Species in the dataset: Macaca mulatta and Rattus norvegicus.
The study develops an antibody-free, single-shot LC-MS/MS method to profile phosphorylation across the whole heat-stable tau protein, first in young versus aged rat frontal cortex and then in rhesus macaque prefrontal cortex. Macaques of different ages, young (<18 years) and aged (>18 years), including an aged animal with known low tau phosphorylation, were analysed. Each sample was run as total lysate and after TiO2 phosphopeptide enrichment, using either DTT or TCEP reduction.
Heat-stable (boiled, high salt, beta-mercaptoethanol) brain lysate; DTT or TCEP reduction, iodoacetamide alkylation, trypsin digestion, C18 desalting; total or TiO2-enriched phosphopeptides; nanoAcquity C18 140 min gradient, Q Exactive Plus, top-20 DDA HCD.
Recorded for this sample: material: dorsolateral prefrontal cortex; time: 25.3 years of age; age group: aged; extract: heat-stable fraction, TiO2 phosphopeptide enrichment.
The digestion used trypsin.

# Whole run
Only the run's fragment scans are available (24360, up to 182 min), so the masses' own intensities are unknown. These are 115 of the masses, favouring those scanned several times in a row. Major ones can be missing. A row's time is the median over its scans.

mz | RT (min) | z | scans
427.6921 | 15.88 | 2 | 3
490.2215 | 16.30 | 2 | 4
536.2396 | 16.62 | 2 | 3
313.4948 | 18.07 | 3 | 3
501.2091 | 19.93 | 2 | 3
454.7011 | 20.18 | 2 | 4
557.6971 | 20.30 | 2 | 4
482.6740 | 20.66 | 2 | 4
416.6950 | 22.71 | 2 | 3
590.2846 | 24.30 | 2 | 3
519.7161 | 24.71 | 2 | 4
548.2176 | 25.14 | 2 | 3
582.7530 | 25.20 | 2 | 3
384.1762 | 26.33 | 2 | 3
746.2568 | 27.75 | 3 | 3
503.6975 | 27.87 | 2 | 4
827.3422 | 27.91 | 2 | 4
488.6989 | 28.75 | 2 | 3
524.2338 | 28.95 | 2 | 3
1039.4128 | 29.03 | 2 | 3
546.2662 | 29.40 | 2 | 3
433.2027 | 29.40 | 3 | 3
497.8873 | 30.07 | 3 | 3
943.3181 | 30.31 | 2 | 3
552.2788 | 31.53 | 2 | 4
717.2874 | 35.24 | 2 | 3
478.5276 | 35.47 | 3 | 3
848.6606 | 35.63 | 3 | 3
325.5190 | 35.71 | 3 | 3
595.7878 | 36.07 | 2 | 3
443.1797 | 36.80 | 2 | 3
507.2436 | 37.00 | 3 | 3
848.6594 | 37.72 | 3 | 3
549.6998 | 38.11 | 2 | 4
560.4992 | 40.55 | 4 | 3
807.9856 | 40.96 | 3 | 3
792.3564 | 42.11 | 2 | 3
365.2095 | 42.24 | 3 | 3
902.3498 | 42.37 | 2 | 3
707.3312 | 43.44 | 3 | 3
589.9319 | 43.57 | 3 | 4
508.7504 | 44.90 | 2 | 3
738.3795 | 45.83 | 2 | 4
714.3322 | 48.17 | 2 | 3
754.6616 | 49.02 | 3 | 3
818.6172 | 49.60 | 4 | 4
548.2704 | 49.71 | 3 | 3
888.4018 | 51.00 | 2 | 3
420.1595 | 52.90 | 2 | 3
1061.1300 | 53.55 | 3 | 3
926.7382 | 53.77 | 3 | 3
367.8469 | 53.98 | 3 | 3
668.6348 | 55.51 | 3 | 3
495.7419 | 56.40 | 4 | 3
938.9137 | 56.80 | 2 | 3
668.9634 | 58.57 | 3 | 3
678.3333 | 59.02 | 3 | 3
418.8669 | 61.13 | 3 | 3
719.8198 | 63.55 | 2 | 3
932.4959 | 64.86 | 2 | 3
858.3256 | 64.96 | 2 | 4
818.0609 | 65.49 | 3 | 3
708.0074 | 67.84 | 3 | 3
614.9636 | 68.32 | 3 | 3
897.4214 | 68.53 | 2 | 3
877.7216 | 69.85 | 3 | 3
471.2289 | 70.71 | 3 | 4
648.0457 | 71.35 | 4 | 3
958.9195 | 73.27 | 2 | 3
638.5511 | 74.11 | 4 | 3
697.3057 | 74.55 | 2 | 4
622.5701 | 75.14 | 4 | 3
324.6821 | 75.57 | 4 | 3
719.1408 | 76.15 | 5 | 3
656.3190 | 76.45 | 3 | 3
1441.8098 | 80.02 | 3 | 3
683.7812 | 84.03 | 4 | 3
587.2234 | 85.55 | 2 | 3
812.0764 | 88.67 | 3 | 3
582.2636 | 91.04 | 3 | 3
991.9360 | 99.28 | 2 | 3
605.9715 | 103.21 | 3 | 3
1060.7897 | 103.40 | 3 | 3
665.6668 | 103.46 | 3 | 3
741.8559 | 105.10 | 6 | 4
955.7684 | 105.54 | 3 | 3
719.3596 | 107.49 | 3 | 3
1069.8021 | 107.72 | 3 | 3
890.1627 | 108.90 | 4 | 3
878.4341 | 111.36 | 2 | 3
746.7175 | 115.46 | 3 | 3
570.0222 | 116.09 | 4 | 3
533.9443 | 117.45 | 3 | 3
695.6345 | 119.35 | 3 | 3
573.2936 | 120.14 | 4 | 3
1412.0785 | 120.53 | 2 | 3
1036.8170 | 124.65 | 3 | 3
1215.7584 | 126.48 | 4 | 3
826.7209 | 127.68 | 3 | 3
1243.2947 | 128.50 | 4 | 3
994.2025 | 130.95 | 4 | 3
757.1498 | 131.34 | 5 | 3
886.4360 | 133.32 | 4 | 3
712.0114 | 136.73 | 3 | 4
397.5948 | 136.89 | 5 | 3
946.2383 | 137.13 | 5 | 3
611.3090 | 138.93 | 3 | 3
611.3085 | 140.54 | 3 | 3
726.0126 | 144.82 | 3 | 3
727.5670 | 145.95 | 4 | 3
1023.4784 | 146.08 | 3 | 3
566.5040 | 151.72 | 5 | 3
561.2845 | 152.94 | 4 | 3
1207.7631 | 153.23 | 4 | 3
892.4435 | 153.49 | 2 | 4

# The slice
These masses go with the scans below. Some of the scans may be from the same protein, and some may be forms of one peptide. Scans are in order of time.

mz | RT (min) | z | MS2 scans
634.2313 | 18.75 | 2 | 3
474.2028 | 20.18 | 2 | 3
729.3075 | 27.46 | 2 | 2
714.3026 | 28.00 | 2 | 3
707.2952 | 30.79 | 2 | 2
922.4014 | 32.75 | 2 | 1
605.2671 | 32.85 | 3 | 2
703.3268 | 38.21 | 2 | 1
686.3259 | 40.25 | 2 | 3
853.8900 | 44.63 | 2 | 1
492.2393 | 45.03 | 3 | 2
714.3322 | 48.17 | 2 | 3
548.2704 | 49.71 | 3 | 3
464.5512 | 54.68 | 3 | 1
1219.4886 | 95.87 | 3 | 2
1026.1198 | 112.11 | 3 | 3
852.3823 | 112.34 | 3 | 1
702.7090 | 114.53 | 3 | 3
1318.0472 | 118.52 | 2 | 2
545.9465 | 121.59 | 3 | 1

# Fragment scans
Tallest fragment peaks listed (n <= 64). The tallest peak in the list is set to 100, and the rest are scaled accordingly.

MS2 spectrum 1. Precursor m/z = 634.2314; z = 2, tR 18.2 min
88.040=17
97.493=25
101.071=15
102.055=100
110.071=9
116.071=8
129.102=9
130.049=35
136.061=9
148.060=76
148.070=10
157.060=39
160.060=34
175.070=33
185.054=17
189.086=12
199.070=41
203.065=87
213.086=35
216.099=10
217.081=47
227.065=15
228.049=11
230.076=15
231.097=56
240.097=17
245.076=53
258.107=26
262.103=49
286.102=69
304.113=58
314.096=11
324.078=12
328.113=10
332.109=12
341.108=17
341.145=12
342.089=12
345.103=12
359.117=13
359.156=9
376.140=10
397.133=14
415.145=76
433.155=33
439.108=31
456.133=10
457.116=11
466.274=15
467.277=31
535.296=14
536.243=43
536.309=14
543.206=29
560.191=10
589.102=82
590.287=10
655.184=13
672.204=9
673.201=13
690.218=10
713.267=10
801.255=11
Possible identities: {"SDTEQSEDNNE": "99%"}
Source protein: a variant or close relative of Ankyrin 2 (ANK2, F7H4E8)
What each peak is: imm. D = 88.040 | imm. Q = 101.071 | imm. E = 102.055 | y1-18 = 130.049 | y1 = 148.060 | a2 = 175.070 | b2-18 = 185.054 | b2 = 203.065 | y2-17 = 245.076 | y2 = 262.103 | b3-18 = 286.102 | b3 = 304.113 | internal SED-18 = 314.096 | internal SED = 332.109 | internal TEQ-18 = 341.145 | y3-17 = 359.117 | internal TEQ = 359.156 | b4-18 = 415.145 | b4 = 433.155 | b5-18 = 543.206 | y6-17 = 690.218

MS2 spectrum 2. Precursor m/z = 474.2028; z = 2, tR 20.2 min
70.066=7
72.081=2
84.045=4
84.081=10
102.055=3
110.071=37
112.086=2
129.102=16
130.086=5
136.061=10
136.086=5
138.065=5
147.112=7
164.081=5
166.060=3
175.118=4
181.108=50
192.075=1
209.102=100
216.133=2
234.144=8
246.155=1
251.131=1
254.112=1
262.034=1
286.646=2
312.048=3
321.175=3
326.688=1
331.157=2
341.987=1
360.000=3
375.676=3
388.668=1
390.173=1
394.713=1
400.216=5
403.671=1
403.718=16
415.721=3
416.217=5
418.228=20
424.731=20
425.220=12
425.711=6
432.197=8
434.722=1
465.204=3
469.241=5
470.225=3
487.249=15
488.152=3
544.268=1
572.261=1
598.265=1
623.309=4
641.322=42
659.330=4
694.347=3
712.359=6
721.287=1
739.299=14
Possible identities: {"HAPGS(+79.97)PSSK": "99%"}
Source protein: Ankyrin 2 (ANK2, F7H4E8)
What each peak is: imm. P = 70.066 | imm. K-17 = 84.081 | imm. H = 110.071 | y1-18 = 129.102 | y1-17 = 130.086 | y1 = 147.112 | a2 = 181.108 | b2 = 209.102 | y2-18 = 216.133 | y2 = 234.144 | y3 = 321.175 | y4-18 = 400.216 | y4 = 418.228 | b5-98 = 432.197 | y5-98 = 487.249 | y6-98 = 544.268 | y7-98 = 641.322 | y8-98 = 712.359 | y7-18 = 721.287 | y7 = 739.299

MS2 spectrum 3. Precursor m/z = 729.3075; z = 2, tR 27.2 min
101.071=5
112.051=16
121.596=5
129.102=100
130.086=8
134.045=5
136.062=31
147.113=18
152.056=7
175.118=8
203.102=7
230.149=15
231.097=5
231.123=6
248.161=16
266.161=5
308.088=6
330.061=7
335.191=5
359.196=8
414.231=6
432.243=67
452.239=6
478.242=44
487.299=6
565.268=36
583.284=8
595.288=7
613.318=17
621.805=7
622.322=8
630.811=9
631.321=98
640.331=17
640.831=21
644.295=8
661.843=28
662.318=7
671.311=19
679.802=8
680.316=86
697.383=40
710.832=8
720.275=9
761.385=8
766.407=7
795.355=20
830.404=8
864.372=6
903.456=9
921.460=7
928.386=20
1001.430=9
Possible identities: {"TEKHS(+79.97)PVS(+79.97)PSTK": "99%"}
Source protein: Ankyrin 2 (ANK2, F7H4E8)
What each peak is: y1-18 = 129.102 | y1-17 = 130.086 | y1 = 147.113 | a2 = 203.102 | y2-18 = 230.149 | b2 = 231.097 | y2 = 248.161 | internal KH = 266.161 | y3 = 335.191 | b3 = 359.196 | y4-18 = 414.231 | y4 = 432.243 | b4-18 = 478.242 | b5-98 = 565.268 | b6-98 = 662.318 | precursor-98^2 = 680.316 | y7-98 = 697.383 | b7-98 = 761.385 | y7 = 795.355 | y8-98 = 864.372 | b8-98 = 928.386 | y9-98 = 1001.430

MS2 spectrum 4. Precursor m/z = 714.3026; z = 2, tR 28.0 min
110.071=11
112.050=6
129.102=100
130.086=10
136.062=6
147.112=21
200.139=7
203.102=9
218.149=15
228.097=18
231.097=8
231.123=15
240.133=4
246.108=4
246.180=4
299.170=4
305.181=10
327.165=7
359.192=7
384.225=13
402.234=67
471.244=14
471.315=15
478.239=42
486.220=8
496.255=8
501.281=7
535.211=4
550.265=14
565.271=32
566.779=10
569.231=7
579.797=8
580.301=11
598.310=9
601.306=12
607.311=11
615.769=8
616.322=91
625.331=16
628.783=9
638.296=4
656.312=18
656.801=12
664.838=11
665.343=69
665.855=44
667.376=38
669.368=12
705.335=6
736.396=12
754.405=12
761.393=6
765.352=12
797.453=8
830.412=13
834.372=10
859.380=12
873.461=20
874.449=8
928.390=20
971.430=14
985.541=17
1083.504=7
Possible identities: {"TEKHS(+79.97)PVS(+79.97)PSAK": "99%"}
Source protein: Ankyrin 2 (ANK2, F7H4E8)
What each peak is: imm. H = 110.071 | y1-18 = 129.102 | y1-17 = 130.086 | y1 = 147.112 | y2-18 = 200.139 | a2 = 203.102 | y2 = 218.149 | b2 = 231.097 | y3 = 305.181 | b3 = 359.192 | y4-18 = 384.225 | y4 = 402.234 | b4-18 = 478.239 | y9-98^2 = 486.220 | b4 = 496.255 | y9^2 = 535.211 | y10-98^2 = 550.265 | b5-98 = 565.271 | y5 = 569.231 | y7-98 = 667.376 | b7-98 = 761.393 | y7 = 765.352 | y8-98 = 834.372 | b8-98 = 928.390 | y9-98 = 971.430

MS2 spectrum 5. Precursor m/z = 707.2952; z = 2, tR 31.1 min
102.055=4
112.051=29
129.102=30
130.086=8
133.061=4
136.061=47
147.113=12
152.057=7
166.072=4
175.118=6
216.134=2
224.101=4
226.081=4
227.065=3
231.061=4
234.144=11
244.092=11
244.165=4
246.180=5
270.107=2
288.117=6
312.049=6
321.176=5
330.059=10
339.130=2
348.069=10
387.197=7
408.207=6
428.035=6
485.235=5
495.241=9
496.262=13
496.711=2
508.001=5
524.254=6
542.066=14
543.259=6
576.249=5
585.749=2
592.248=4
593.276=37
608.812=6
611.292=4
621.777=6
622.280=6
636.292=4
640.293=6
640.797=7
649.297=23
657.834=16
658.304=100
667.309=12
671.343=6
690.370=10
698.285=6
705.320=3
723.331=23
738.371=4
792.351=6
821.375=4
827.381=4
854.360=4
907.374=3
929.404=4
Possible identities: {"TERHS(+79.97)PMSSSSK": "99%"}
Source protein: Ankyrin 2 (ANK2, F7H4E8)
What each peak is: imm. E = 102.055 | y1-18 = 129.102 | y1-17 = 130.086 | y1 = 147.113 | y2-18 = 216.134 | y2 = 234.144 | y3 = 321.176 | b3 = 387.197 | y4 = 408.207 | y5 = 495.241 | a4 = 496.262 | b4 = 524.254 | y10-98^2 = 543.259 | y10^2 = 592.248 | b5-98 = 593.276 | precursor-98^2 = 658.304 | precursor-18^2 = 698.285 | y7-18 = 705.320 | y7 = 723.331 | y8-98 = 792.351 | b7-98 = 821.375 | y9-98 = 929.404

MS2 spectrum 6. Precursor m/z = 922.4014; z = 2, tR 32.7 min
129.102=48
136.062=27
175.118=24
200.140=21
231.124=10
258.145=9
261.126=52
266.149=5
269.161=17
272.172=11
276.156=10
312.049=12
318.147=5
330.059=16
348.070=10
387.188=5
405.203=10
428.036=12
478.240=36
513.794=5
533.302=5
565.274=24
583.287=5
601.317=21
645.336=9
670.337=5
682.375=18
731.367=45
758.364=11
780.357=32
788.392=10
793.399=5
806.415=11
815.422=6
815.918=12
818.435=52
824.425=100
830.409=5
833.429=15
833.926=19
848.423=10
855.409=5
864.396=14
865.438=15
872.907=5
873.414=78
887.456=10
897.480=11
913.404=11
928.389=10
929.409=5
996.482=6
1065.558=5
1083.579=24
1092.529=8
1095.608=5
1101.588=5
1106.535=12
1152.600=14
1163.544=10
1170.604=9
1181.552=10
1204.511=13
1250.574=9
Against scan 3, this peptide measures about 386.19 Da heavier. Moved by the same mass: scan 3's y1 to 533.302 (y4 here), y4 to 818.435 (y7 here), y7 to 1181.552 (y10 here).
Possible identities: {"TEKHS(+79.97)PVS(+79.97)PSTKTER": "95%"}
Source protein: Ankyrin 2 (ANK2, F7H4E8)
What each peak is: y1 = 175.118 | y3 = 405.203 | b4-18 = 478.240 | y4 = 533.302 | b5-98 = 565.274 | y13-98^2 = 758.364 | y7 = 818.435 | precursor-98^2 = 873.414 | y8-98 = 887.456 | b8-98 = 928.389 | y10-98 = 1083.579 | y10-18 = 1163.544 | y10 = 1181.552 | y11-98 = 1250.574

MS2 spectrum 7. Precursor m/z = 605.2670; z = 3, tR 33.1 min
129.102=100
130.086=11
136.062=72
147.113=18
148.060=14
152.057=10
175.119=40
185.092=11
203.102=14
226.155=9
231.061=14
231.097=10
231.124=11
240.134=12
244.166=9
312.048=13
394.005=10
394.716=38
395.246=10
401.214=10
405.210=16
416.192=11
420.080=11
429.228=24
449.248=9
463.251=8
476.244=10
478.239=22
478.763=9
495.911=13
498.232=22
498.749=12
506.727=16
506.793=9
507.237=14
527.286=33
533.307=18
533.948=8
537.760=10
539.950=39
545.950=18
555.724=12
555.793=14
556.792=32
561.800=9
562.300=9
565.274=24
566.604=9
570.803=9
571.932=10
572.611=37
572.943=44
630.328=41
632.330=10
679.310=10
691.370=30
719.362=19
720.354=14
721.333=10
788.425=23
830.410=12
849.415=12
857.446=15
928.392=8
Compared with scan 4, the neutral mass is about 386.19 Da heavier. Recurring here: scan 4's b2. Moved by the same mass: that scan's y1 to 533.307 (y4 here), y3 to 691.370 (y6 here), y4 to 788.425 (y7 here).
Possible identities: {"TEKHS(+79.97)PVS(+79.97)PSAKTER": "95%"}
Source protein: Ankyrin 2 (ANK2, F7H4E8)
What each peak is: y1 = 175.119 | a2 = 203.102 | b2 = 231.097 | y7^2 = 394.716 | y3 = 405.210 | y8-98^2 = 429.228 | b4-18 = 478.239 | y9-98^2 = 478.763 | y10-98^2 = 527.286 | y4 = 533.307 | b5-98 = 565.274 | precursor-98^3 = 572.611 | precursor-98^3 isotope = 572.943 | y12-98^2 = 679.310 | y6 = 691.370 | y7 = 788.425 | y8-98 = 857.446 | b8-98 = 928.392

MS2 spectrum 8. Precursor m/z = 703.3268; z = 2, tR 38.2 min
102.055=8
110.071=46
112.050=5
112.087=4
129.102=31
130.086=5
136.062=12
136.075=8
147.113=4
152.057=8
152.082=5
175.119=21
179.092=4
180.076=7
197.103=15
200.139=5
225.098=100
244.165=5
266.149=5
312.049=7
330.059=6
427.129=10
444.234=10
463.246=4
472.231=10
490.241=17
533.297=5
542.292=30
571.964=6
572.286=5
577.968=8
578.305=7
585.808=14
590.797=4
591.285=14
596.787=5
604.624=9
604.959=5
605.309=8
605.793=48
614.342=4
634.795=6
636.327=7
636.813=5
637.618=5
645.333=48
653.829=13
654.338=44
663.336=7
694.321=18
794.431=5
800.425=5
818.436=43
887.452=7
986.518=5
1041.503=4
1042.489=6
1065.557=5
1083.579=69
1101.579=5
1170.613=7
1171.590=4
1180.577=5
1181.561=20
Against scan 6, this peptide measures about 438.15 Da lighter. Shared peaks include that scan's y1, y4, y7 and y10.
Possible identities: {"HSPVS(+79.97)PSTKTER": "99%"}
Source protein: Ankyrin 2 (ANK2, F7H4E8)
What each peak is: imm. E = 102.055 | imm. H = 110.071 | imm. R-17 = 112.087 | y1 = 175.119 | a2 = 197.103 | b2 = 225.098 | y8-98^2 = 444.234 | b5-98 = 490.241 | y4 = 533.297 | y10-98^2 = 542.292 | y11-98^2 = 585.808 | y10^2 = 591.285 | y11^2 = 634.795 | precursor-98^2 = 654.338 | precursor-18^2 = 694.321 | y7-18 = 800.425 | y7 = 818.436 | y8-98 = 887.452 | y9-98 = 986.518 | y10-98 = 1083.579 | y11-98 = 1170.613 | y10 = 1181.561

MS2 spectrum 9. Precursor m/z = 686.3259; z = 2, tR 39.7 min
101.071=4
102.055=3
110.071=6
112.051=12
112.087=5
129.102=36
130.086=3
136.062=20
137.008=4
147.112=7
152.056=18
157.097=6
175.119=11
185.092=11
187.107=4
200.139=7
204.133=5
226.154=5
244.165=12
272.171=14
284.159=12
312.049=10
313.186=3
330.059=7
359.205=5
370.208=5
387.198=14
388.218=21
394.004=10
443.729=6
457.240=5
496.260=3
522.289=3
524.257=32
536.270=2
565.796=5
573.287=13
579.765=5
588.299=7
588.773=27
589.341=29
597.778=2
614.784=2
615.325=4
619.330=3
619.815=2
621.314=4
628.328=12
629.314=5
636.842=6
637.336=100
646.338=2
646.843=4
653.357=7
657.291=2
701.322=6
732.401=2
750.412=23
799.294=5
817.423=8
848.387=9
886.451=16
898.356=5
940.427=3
Possible identities: {"TERHPPVS(+79.97)PSGK": "99%"}
Source protein: Ankyrin 2 (ANK2, F7H4E8)
What each peak is: imm. E = 102.055 | imm. H = 110.071 | imm. R-17 = 112.087 | y1-18 = 129.102 | y1-17 = 130.086 | y1 = 147.112 | internal PS-28 = 157.097 | internal PS = 185.092 | y2-17 = 187.107 | y2 = 204.133 | a3 = 359.205 | y4-18 = 370.208 | b3 = 387.198 | y4 = 388.218 | b8-98^2 = 443.729 | y5-98 = 457.240 | a4 = 496.260 | y10-98^2 = 522.289 | b4 = 524.257 | b5 = 621.314 | precursor-98^2 = 637.336 | y7-98 = 653.357 | y8-98 = 750.412 | b7 = 817.423 | y8 = 848.387 | b8-98 = 886.451

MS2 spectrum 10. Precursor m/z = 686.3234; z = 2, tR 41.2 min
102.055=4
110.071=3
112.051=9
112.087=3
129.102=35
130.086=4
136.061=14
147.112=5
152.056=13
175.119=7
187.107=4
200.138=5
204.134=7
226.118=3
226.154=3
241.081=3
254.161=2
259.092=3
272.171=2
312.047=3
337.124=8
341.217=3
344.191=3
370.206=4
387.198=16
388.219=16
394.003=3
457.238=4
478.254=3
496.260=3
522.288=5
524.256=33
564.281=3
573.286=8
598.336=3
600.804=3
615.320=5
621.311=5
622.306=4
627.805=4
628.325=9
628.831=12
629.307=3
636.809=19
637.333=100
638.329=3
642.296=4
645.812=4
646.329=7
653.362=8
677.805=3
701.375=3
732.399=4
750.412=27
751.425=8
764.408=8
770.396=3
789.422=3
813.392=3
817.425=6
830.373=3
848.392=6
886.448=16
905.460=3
The same precursor as scan 9. The peaks in common include scan 9's b3, b4, b5, b7, y1, y2, y4 and y8.
Possible identities: {"TERHPPVS(+79.97)PSGK": "99%"}
Source protein: Ankyrin 2 (ANK2, F7H4E8)
What each peak is: imm. E = 102.055 | imm. H = 110.071 | imm. R-17 = 112.087 | y1-18 = 129.102 | y1-17 = 130.086 | y1 = 147.112 | y2-17 = 187.107 | y2 = 204.134 | y4-18 = 370.206 | b3 = 387.198 | y4 = 388.219 | y5-98 = 457.238 | a4 = 496.260 | y10-98^2 = 522.288 | b4 = 524.256 | b11-98^2 = 564.281 | b5 = 621.311 | precursor-98^2 = 637.333 | y7-98 = 653.362 | precursor-17^2 = 677.805 | y8-98 = 750.412 | b7 = 817.425 | y8-18 = 830.373 | y8 = 848.392 | b8-98 = 886.448

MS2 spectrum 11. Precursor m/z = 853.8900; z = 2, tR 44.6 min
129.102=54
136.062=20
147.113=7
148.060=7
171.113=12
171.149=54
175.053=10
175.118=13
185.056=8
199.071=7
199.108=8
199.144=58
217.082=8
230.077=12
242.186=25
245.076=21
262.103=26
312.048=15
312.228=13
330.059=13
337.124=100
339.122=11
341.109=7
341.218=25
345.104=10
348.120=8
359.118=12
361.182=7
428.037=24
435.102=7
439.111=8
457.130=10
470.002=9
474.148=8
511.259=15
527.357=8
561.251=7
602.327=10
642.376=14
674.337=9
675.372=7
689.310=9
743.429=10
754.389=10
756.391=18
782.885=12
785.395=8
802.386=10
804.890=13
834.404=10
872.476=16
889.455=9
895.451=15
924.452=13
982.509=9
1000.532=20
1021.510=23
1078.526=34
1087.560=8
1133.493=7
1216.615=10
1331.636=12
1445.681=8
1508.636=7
Compared with scan 1, the neutral mass is about 439.32 Da heavier. The peaks in common include that scan's y1 and y2. Shifted by that mass: that scan's b2 to 642.376 (b6 here), b3 to 743.429 (b7 here), b4 to 872.476 (b8 here).
Possible identities: {"VVLKSDTEQSEDNNE": "99%"}
Source protein: a variant or close relative of Ankyrin 2 (ANK2, F7H4E8)
What each peak is: y1 = 148.060 | a2 = 171.149 | b2 = 199.144 | y2-17 = 245.076 | y2 = 262.103 | b3 = 312.228 | y3-17 = 359.118 | y4-17 = 474.148 | b5 = 527.357 | b6 = 642.376 | b7 = 743.429 | b8 = 872.476 | b9-18 = 982.509 | b9 = 1000.532 | b10 = 1087.560 | b11 = 1216.615 | b12 = 1331.636 | b13 = 1445.681 | y13 = 1508.636

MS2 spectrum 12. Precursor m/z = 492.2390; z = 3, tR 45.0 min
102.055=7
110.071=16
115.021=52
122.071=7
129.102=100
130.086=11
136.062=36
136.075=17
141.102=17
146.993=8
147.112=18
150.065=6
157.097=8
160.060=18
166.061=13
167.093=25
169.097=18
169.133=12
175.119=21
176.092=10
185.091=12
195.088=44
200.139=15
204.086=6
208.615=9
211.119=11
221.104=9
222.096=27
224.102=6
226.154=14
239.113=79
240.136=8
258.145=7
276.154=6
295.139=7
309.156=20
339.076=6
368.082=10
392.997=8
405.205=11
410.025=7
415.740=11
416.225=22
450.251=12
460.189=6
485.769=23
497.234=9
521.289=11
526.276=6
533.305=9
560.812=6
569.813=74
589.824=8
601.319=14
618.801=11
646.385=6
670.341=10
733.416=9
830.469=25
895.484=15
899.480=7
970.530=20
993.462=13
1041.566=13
Possible identities: {"THPAAS(+79.97)PSLKTER": "99%"}
Source protein: Ankyrin 2 (ANK2, F7H4E8)
What each peak is: imm. E = 102.055 | imm. H = 110.071 | y1 = 175.119 | a2 = 211.119 | b2-18 = 221.104 | b2 = 239.113 | y3 = 405.205 | y7^2 = 415.740 | y8-98^2 = 450.251 | y9-98^2 = 485.769 | y10-98^2 = 521.289 | y4 = 533.305 | y11-98^2 = 569.813 | y11^2 = 618.801 | y5 = 646.385 | y6 = 733.416 | y7 = 830.469 | y8-98 = 899.480 | y9-98 = 970.530 | y10-98 = 1041.566

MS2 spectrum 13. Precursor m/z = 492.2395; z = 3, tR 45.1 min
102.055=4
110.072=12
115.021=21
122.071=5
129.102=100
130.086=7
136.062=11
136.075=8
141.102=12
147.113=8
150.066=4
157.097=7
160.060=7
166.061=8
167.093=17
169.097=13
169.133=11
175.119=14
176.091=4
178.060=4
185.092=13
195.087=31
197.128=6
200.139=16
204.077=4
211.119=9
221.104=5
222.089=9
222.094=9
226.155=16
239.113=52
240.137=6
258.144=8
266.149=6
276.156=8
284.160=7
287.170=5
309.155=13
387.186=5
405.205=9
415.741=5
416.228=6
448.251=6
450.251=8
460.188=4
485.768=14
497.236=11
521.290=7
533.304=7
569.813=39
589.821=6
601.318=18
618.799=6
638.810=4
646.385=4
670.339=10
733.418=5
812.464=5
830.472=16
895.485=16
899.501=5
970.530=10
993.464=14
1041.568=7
Same precursor as scan 12 and at about the same time. The peaks in common include scan 12's y1, y3, y4, y5, y6, y7, y7^2 and y11^2.
Possible identities: {"THPAAS(+79.97)PSLKTER": "99%"}
Source protein: Ankyrin 2 (ANK2, F7H4E8)
What each peak is: imm. E = 102.055 | imm. H = 110.072 | y1 = 175.119 | a2 = 211.119 | b2-18 = 221.104 | b2 = 239.113 | y3 = 405.205 | y7^2 = 415.741 | y8-98^2 = 450.251 | y9-98^2 = 485.768 | y10-98^2 = 521.290 | y4 = 533.304 | y11-98^2 = 569.813 | y11^2 = 618.799 | y5 = 646.385 | y6 = 733.418 | y7-18 = 812.464 | y7 = 830.472 | y8-98 = 899.501 | y9-98 = 970.530 | y10-98 = 1041.568

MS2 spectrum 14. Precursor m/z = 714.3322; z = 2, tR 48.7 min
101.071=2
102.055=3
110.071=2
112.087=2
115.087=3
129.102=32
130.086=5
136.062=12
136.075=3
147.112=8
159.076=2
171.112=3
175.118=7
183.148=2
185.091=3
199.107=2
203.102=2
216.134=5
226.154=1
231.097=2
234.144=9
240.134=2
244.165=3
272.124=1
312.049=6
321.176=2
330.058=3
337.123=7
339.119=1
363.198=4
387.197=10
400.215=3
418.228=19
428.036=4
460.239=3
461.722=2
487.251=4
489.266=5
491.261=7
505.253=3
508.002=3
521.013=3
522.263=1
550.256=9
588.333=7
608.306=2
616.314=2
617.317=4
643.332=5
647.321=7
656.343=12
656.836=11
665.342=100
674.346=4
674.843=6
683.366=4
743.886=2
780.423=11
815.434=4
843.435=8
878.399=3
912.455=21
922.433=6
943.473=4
Possible identities: {"TERYPPVS(+79.97)PSSK": "99%"}
Source protein: Ankyrin 2 (ANK2, F7H4E8)
What each peak is: imm. E = 102.055 | imm. R-17 = 112.087 | y1-18 = 129.102 | y1-17 = 130.086 | imm. Y = 136.075 | y1 = 147.112 | internal PS = 185.091 | a2 = 203.102 | y2-18 = 216.134 | b2 = 231.097 | y2 = 234.144 | internal PSS = 272.124 | y3 = 321.176 | b3 = 387.197 | y4-18 = 400.215 | y4 = 418.228 | y5-98 = 487.251 | b9-98^2 = 505.253 | a4 = 522.263 | b4 = 550.256 | precursor-98^2 = 665.342 | y7-98 = 683.366 | y8-98 = 780.423 | a7 = 815.434 | b7 = 843.435 | y8 = 878.399 | b8-98 = 912.455

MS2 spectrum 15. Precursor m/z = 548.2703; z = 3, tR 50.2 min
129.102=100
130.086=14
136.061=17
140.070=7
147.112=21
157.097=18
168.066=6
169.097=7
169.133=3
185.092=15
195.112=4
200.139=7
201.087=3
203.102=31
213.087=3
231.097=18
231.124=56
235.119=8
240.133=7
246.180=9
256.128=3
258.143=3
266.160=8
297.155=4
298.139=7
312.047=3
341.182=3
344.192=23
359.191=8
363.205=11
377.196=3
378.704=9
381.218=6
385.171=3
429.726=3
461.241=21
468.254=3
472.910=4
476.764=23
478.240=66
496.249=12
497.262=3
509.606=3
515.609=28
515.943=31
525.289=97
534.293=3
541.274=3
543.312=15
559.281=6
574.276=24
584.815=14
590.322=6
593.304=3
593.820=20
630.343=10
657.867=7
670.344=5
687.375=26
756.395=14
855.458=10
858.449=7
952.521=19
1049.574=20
Possible identities: {"TEKHPPVS(+79.97)PGRTEK": "99%"}
Source protein: Ankyrin 2 (ANK2, F7H4E8)
What each peak is: y1-18 = 129.102 | y1-17 = 130.086 | y1 = 147.112 | internal PP = 195.112 | a2 = 203.102 | b2-18 = 213.087 | b2 = 231.097 | internal HP = 235.119 | y2-18 = 258.143 | internal KH = 266.160 | b5^2 = 297.155 | b3-18 = 341.182 | y6^2 = 344.192 | b3 = 359.191 | y7-98^2 = 378.704 | b8-98^2 = 429.726 | a4 = 468.254 | y9-98^2 = 476.764 | b4-18 = 478.240 | b4 = 496.249 | precursor-98^3 = 515.609 | precursor-98^3 isotope = 515.943 | y10-98^2 = 525.289 | internal PGRTE = 541.274 | y10^2 = 574.276 | b11-98^2 = 584.815 | y5 = 590.322 | b5 = 593.304 | y11-98^2 = 593.820 | y12-98^2 = 657.867 | y6-17 = 670.344 | y6 = 687.375 | y7-98 = 756.395 | y8-98 = 855.458 | b8-98 = 858.449 | y9-98 = 952.521 | y10-98 = 1049.574

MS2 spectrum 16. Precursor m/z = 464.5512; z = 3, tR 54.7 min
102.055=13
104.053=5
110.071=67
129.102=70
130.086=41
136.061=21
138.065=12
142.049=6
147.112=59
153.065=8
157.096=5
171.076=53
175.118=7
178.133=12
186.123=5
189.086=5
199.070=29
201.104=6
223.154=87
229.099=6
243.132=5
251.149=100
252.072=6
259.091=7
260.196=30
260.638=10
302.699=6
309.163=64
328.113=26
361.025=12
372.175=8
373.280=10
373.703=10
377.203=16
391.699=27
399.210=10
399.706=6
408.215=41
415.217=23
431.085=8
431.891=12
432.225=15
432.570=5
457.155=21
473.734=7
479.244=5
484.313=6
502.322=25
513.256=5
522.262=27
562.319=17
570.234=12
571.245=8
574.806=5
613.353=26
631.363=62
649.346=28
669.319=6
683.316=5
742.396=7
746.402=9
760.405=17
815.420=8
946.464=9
Possible identities: {"HLPMS(+79.97)PSGKTEK": "99%"}
Source protein: Ankyrin 2 (ANK2, F7H4E8)
What each peak is: imm. E = 102.055 | imm. M = 104.053 | imm. H = 110.071 | y1-18 = 129.102 | y1-17 = 130.086 | y1 = 147.112 | internal GK = 186.123 | internal PM-28 = 201.104 | a2 = 223.154 | internal PM = 229.099 | b2 = 251.149 | y7^2 = 373.703 | y3 = 377.203 | y8-98^2 = 408.215 | precursor-98^3 = 431.891 | precursor-98^3 isotope = 432.225 | y9-98^2 = 473.734 | b4 = 479.244 | y10-98^2 = 522.262 | y5 = 562.319 | y10^2 = 571.245 | y6 = 649.346 | y7 = 746.402 | y8-98 = 815.420 | y9-98 = 946.464

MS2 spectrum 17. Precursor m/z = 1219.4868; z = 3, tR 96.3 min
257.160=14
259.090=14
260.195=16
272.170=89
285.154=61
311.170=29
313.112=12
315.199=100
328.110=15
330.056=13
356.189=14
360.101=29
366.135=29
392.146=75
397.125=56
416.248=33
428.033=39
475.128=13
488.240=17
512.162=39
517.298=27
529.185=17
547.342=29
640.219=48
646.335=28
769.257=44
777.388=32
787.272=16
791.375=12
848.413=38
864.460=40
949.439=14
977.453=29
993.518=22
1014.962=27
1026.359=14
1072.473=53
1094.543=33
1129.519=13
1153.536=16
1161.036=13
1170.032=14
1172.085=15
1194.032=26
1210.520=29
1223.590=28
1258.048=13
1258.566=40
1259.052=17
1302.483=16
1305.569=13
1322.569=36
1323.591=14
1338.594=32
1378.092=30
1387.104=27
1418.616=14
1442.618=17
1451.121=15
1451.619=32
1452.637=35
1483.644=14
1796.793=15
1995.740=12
Possible identities: {"ESES(+79.97)DQEQEEEIDMTSEKNDETESTETSVLK": "50%", "ES(+79.97)ESDQEQEEEIDMTSEKNDETESTETSVLK": "40%"}
Source protein: Ankyrin 2 (ANK2, F7H4E8)
What each peak is, taking the likeliest candidate: y2 = 260.195 | b3-18 = 328.110 | y9-18^2 = 488.240 | y5 = 547.342 | b7-98 = 787.272 | y8 = 864.460 | y17^2 = 949.439 | y9 = 993.518 | y18^2 = 1014.962 | y19^2 = 1072.473 | y10 = 1094.543 | y11 = 1223.590 | y22^2 = 1258.048 | y23^2 = 1322.569 | y12 = 1338.594 | y24-17^2 = 1378.092 | y25-17^2 = 1442.618 | y25^2 = 1451.121 | y25^2 isotope = 1451.619 | y13 = 1452.637 | y16 = 1796.793

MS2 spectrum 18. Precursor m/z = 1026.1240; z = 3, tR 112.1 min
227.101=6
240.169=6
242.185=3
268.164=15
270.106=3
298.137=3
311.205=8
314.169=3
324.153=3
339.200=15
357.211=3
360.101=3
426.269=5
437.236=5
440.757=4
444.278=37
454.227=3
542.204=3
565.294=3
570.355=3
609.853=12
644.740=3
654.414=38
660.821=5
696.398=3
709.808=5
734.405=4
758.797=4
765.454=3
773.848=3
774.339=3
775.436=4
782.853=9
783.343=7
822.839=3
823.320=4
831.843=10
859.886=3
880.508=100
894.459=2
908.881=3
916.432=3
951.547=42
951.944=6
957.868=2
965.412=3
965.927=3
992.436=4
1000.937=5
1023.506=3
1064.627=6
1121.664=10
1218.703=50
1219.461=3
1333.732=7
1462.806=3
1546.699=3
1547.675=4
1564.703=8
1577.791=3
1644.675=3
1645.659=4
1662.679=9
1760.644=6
Possible identities: {"AELKKGS(+79.97)S(+79.97)EES(+79.97)LDEDPGLAPEPLPTVK": "95%"}
Source protein: Ankyrin 2 (ANK2, F7H4E8)
What each peak is: internal PE = 227.101 | internal LK = 242.185 | internal PGL = 268.164 | internal DPG = 270.106 | internal APE = 298.137 | b3 = 314.169 | internal PEP = 324.153 | internal PGLA = 339.200 | internal DED = 360.101 | y4-18 = 426.269 | internal PEPL = 437.236 | y8^2 = 440.757 | y4 = 444.278 | internal PGLAPE = 565.294 | b5 = 570.355 | y12^2 = 609.853 | b11-98^2 = 644.740 | y6 = 654.414 | b7-98 = 696.398 | b13-98^2 = 758.797 | y7-18 = 765.454 | b14-98^2 = 823.320 | y8 = 880.508 | y9 = 951.547 | b17-98^2 = 957.868 | b9-98 = 992.436 | y10 = 1064.627 | y12 = 1218.703 | b10 = 1219.461 | y13 = 1333.732 | y15 = 1577.791 | b15-98 = 1760.644

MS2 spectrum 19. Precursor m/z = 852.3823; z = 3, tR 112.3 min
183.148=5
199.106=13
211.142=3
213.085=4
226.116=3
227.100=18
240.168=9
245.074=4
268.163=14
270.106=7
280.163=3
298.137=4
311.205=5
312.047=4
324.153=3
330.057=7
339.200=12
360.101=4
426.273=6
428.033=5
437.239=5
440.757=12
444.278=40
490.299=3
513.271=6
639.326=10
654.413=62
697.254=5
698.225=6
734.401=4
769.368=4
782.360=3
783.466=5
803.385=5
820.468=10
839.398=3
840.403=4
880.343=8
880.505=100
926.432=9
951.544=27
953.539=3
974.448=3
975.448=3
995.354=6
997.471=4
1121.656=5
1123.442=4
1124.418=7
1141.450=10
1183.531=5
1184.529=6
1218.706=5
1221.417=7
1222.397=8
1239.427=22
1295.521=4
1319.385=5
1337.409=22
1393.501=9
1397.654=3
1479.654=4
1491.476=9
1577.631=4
Against scan 18, the neutral mass is about 521.23 Da lighter. The peaks in common include scan 18's y4, y6, y8, y8^2, y9 and y12. Moved by the same mass: scan 18's b10 to 698.225 (b6 here).
Possible identities: {"KGSS(+79.97)EES(+79.97)LDEDPGLAPEPLPTVK": "50%", "KGS(+79.97)SEES(+79.97)LDEDPGLAPEPLPTVK": "40%", "KGS(+79.97)S(+79.97)EESLDEDPGLAPEPLPTVK": "5%"}
Source protein: Ankyrin 2 (ANK2, F7H4E8)
What each peak is, taking the likeliest candidate: internal PL-28 = 183.148 | internal PT = 199.106 | internal PL = 211.142 | internal DP = 213.085 | internal PE = 227.100 | internal DE = 245.074 | internal PGL = 268.163 | internal DPG = 270.106 | internal APE = 298.137 | internal PEP = 324.153 | internal PGLA = 339.200 | internal DED = 360.101 | y4-18 = 426.273 | internal PEPL = 437.239 | y8^2 = 440.757 | y4 = 444.278 | y6 = 654.413 | b13-98^2 = 697.254 | b6 = 698.225 | y7 = 783.466 | b8-98 = 880.343 | y8 = 880.505 | y9 = 951.544 | b9-98 = 995.354 | y11 = 1121.656 | b10-98 = 1124.418 | y12 = 1218.706 | b10 = 1222.397 | b11-98 = 1239.427 | b11-18 = 1319.385 | b11 = 1337.409 | b13-98 = 1393.501 | b13 = 1491.476 | b15-98 = 1577.631

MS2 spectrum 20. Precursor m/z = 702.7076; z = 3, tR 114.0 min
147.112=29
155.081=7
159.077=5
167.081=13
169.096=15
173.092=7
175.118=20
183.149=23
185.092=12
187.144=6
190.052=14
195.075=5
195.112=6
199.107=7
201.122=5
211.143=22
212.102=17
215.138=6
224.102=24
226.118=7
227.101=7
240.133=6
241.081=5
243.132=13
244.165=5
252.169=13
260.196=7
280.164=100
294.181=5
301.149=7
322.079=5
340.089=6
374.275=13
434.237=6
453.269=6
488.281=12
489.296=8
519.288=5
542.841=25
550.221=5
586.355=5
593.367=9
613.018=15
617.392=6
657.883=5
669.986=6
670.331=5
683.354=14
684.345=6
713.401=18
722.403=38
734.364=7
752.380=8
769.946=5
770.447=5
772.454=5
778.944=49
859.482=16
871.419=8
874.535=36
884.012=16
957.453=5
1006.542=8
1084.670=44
Possible identities: {"ATS(+79.97)PLIEETPIGSIKDKVK": "95%"}
Source protein: Ankyrin 2 (ANK2, F7H4E8)
What each peak is: y1 = 147.112 | b2-18 = 155.081 | b2 = 173.092 | b3-18 = 322.079 | b3 = 340.089 | y3 = 374.275 | internal PLIE = 453.269 | y4 = 489.296 | y10^2 = 542.841 | b5 = 550.221 | y11^2 = 593.367 | y5 = 617.392 | y12^2 = 657.883 | internal PLIEET = 683.354 | y13-18^2 = 713.401 | y13^2 = 722.403 | y14-18^2 = 769.946 | y14-18^2 isotope = 770.447 | y14^2 = 778.944 | y8 = 874.535 | y16^2 = 884.012 | y10 = 1084.670

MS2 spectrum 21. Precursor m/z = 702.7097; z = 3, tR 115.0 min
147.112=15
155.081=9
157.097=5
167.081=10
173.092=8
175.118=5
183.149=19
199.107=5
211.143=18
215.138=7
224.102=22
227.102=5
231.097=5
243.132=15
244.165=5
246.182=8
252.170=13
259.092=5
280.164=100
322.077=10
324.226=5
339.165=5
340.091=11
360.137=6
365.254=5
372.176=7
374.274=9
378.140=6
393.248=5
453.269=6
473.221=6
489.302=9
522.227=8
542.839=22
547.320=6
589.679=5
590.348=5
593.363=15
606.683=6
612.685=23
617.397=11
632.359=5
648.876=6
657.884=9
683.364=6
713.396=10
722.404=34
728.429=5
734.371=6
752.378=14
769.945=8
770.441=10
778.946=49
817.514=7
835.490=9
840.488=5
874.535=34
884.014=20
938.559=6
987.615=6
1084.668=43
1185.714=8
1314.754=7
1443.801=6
Same precursor as scan 20. The peaks in common include that scan's y8, y10, y10^2, y11^2, y12^2, y13^2, y14^2 and y16^2.
Possible identities: {"ATS(+79.97)PLIEETPIGSIKDKVK": "95%"}
Source protein: Ankyrin 2 (ANK2, F7H4E8)
What each peak is: y1 = 147.112 | b2-18 = 155.081 | b2 = 173.092 | internal PL-28 = 183.149 | internal TP = 199.107 | internal PL = 211.143 | internal IE-28 = 215.138 | internal ET = 231.097 | internal IE = 243.132 | y2 = 246.182 | internal EE = 259.092 | b3-18 = 322.077 | internal PLI = 324.226 | b4-98 = 339.165 | b3 = 340.091 | internal EET = 360.137 | internal IEE = 372.176 | y3 = 374.274 | internal S(+79.97)PL = 378.140 | internal PLIE = 453.269 | internal IEET = 473.221 | y4 = 489.302 | y10^2 = 542.839 | y16^3 = 589.679 | y11^2 = 593.363 | y5 = 617.397 | y12-18^2 = 648.876 | y12^2 = 657.884 | internal PLIEET = 683.364 | y13-18^2 = 713.396 | y13^2 = 722.404 | y14-18^2 = 769.945 | y14-17^2 = 770.441 | y14^2 = 778.946 | y7 = 817.514 | y15^2 = 835.490 | y8 = 874.535 | y16^2 = 884.014 | y9 = 987.615 | y10 = 1084.668 | y11 = 1185.714 | y12 = 1314.754 | y13 = 1443.801

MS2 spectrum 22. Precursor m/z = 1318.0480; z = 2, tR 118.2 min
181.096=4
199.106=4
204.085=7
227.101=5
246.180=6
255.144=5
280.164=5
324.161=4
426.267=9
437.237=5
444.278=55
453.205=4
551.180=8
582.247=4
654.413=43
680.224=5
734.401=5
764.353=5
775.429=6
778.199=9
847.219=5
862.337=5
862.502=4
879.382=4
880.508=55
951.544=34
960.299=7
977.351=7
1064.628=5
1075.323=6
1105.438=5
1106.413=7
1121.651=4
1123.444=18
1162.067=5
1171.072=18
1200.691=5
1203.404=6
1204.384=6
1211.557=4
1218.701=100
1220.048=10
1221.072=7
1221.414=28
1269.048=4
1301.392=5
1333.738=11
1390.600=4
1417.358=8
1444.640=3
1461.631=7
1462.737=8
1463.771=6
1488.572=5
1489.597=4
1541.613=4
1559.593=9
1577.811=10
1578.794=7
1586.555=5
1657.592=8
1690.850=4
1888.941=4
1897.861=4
Compared with scan 18, the neutral mass is about 441.27 Da lighter. Shared peaks include scan 18's y4, y6, y8, y9, y10, y12 and y13. Shifted by that mass: scan 18's b10 to 778.199 (b6 here).
Possible identities: {"KGS(+79.97)S(+79.97)EES(+79.97)LDEDPGLAPEPLPTVK": "95%"}
Source protein: Ankyrin 2 (ANK2, F7H4E8)
What each peak is: internal PT-18 = 181.096 | internal PT = 199.106 | internal PE = 227.101 | y2 = 246.180 | b3-98 = 255.144 | y4-18 = 426.267 | internal PEPL = 437.237 | y4 = 444.278 | b5-98 = 551.180 | y6 = 654.413 | b6-98 = 680.224 | b6 = 778.199 | b7-98 = 847.219 | y8-18 = 862.502 | y8 = 880.508 | y9 = 951.544 | b8-98 = 960.299 | y10 = 1064.628 | b9-98 = 1075.323 | y11 = 1121.651 | y12-18 = 1200.691 | y12 = 1218.701 | precursor-98^2 = 1269.048 | y13 = 1333.738 | b14-98 = 1586.555 | b15-98 = 1657.592 | y18-98 = 1888.941

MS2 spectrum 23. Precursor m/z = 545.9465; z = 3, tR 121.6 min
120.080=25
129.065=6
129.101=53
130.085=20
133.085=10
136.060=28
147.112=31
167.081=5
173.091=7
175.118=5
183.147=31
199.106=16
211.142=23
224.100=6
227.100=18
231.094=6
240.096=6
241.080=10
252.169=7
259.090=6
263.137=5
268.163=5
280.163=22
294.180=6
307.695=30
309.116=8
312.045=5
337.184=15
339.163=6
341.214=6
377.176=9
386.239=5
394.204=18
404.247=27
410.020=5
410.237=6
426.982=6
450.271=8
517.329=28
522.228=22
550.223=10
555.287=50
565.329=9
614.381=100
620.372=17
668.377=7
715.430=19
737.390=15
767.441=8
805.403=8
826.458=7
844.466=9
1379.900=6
Against scan 20, this peptide measures about 470.28 Da lighter. Shared peaks include that scan's b2, b5 and y1. Shifted by that mass, divided by the ion's charge: scan 20's y8 to 404.247 (y4 here), y10 to 614.381 (y6 here), y10^2 to 307.695 (y6^2 here).
Possible identities: {"ATS(+79.97)PLIEETPIGSIK": "98%"}
Source protein: Ankyrin 2 (ANK2, F7H4E8)
What each peak is: y1-18 = 129.101 | y1-17 = 130.085 | y1 = 147.112 | b2 = 173.091 | internal PIG = 268.163 | y6^2 = 307.695 | b4-98 = 339.163 | y4-18 = 386.239 | y4 = 404.247 | y5 = 517.329 | a5 = 522.228 | b5 = 550.223 | b6-98 = 565.329 | y6 = 614.381 | y7 = 715.430 | y8-18 = 826.458 | y8 = 844.466

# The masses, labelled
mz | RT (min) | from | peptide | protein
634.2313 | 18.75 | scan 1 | SDTEQSEDNNE | a variant or close relative of ANK2
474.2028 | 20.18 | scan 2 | HAPGS(+79.97)PSSK | ANK2
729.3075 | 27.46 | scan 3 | TEKHS(+79.97)PVS(+79.97)PSTK | ANK2
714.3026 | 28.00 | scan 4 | TEKHS(+79.97)PVS(+79.97)PSAK | ANK2
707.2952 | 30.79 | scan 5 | TERHS(+79.97)PMSSSSK | ANK2
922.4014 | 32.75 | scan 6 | TEKHS(+79.97)PVS(+79.97)PSTKTER | ANK2
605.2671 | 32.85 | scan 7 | TEKHS(+79.97)PVS(+79.97)PSAKTER | ANK2
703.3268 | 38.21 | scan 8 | HSPVS(+79.97)PSTKTER | ANK2
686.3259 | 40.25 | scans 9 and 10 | TERHPPVS(+79.97)PSGK | ANK2
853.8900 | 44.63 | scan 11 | VVLKSDTEQSEDNNE | a variant or close relative of ANK2
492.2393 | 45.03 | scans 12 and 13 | THPAAS(+79.97)PSLKTER | ANK2
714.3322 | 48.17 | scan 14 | TERYPPVS(+79.97)PSSK | ANK2
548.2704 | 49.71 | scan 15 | TEKHPPVS(+79.97)PGRTEK | ANK2
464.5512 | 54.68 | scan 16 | HLPMS(+79.97)PSGKTEK | ANK2
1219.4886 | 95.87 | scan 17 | ESES(+79.97)DQEQEEEIDMTSEKNDETESTETSVLK (site uncertain) | ANK2
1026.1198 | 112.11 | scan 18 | AELKKGS(+79.97)S(+79.97)EES(+79.97)LDEDPGLAPEPLPTVK | ANK2
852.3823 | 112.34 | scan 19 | KGSS(+79.97)EES(+79.97)LDEDPGLAPEPLPTVK (site uncertain) | ANK2
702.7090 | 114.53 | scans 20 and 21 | ATS(+79.97)PLIEETPIGSIKDKVK | ANK2
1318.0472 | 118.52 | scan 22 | KGS(+79.97)S(+79.97)EES(+79.97)LDEDPGLAPEPLPTVK | ANK2
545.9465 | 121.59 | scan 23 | ATS(+79.97)PLIEETPIGSIK | ANK2

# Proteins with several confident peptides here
- Scans 1, 2, 3, 4, 5, 6, 7, 8, 9, 10, 11, 12, 13, 14, 15, 16, 17, 18, 19, 20, 21, 22 and 23: 19 peptides of Ankyrin 2 (ANK2, F7H4E8) or of its close relatives.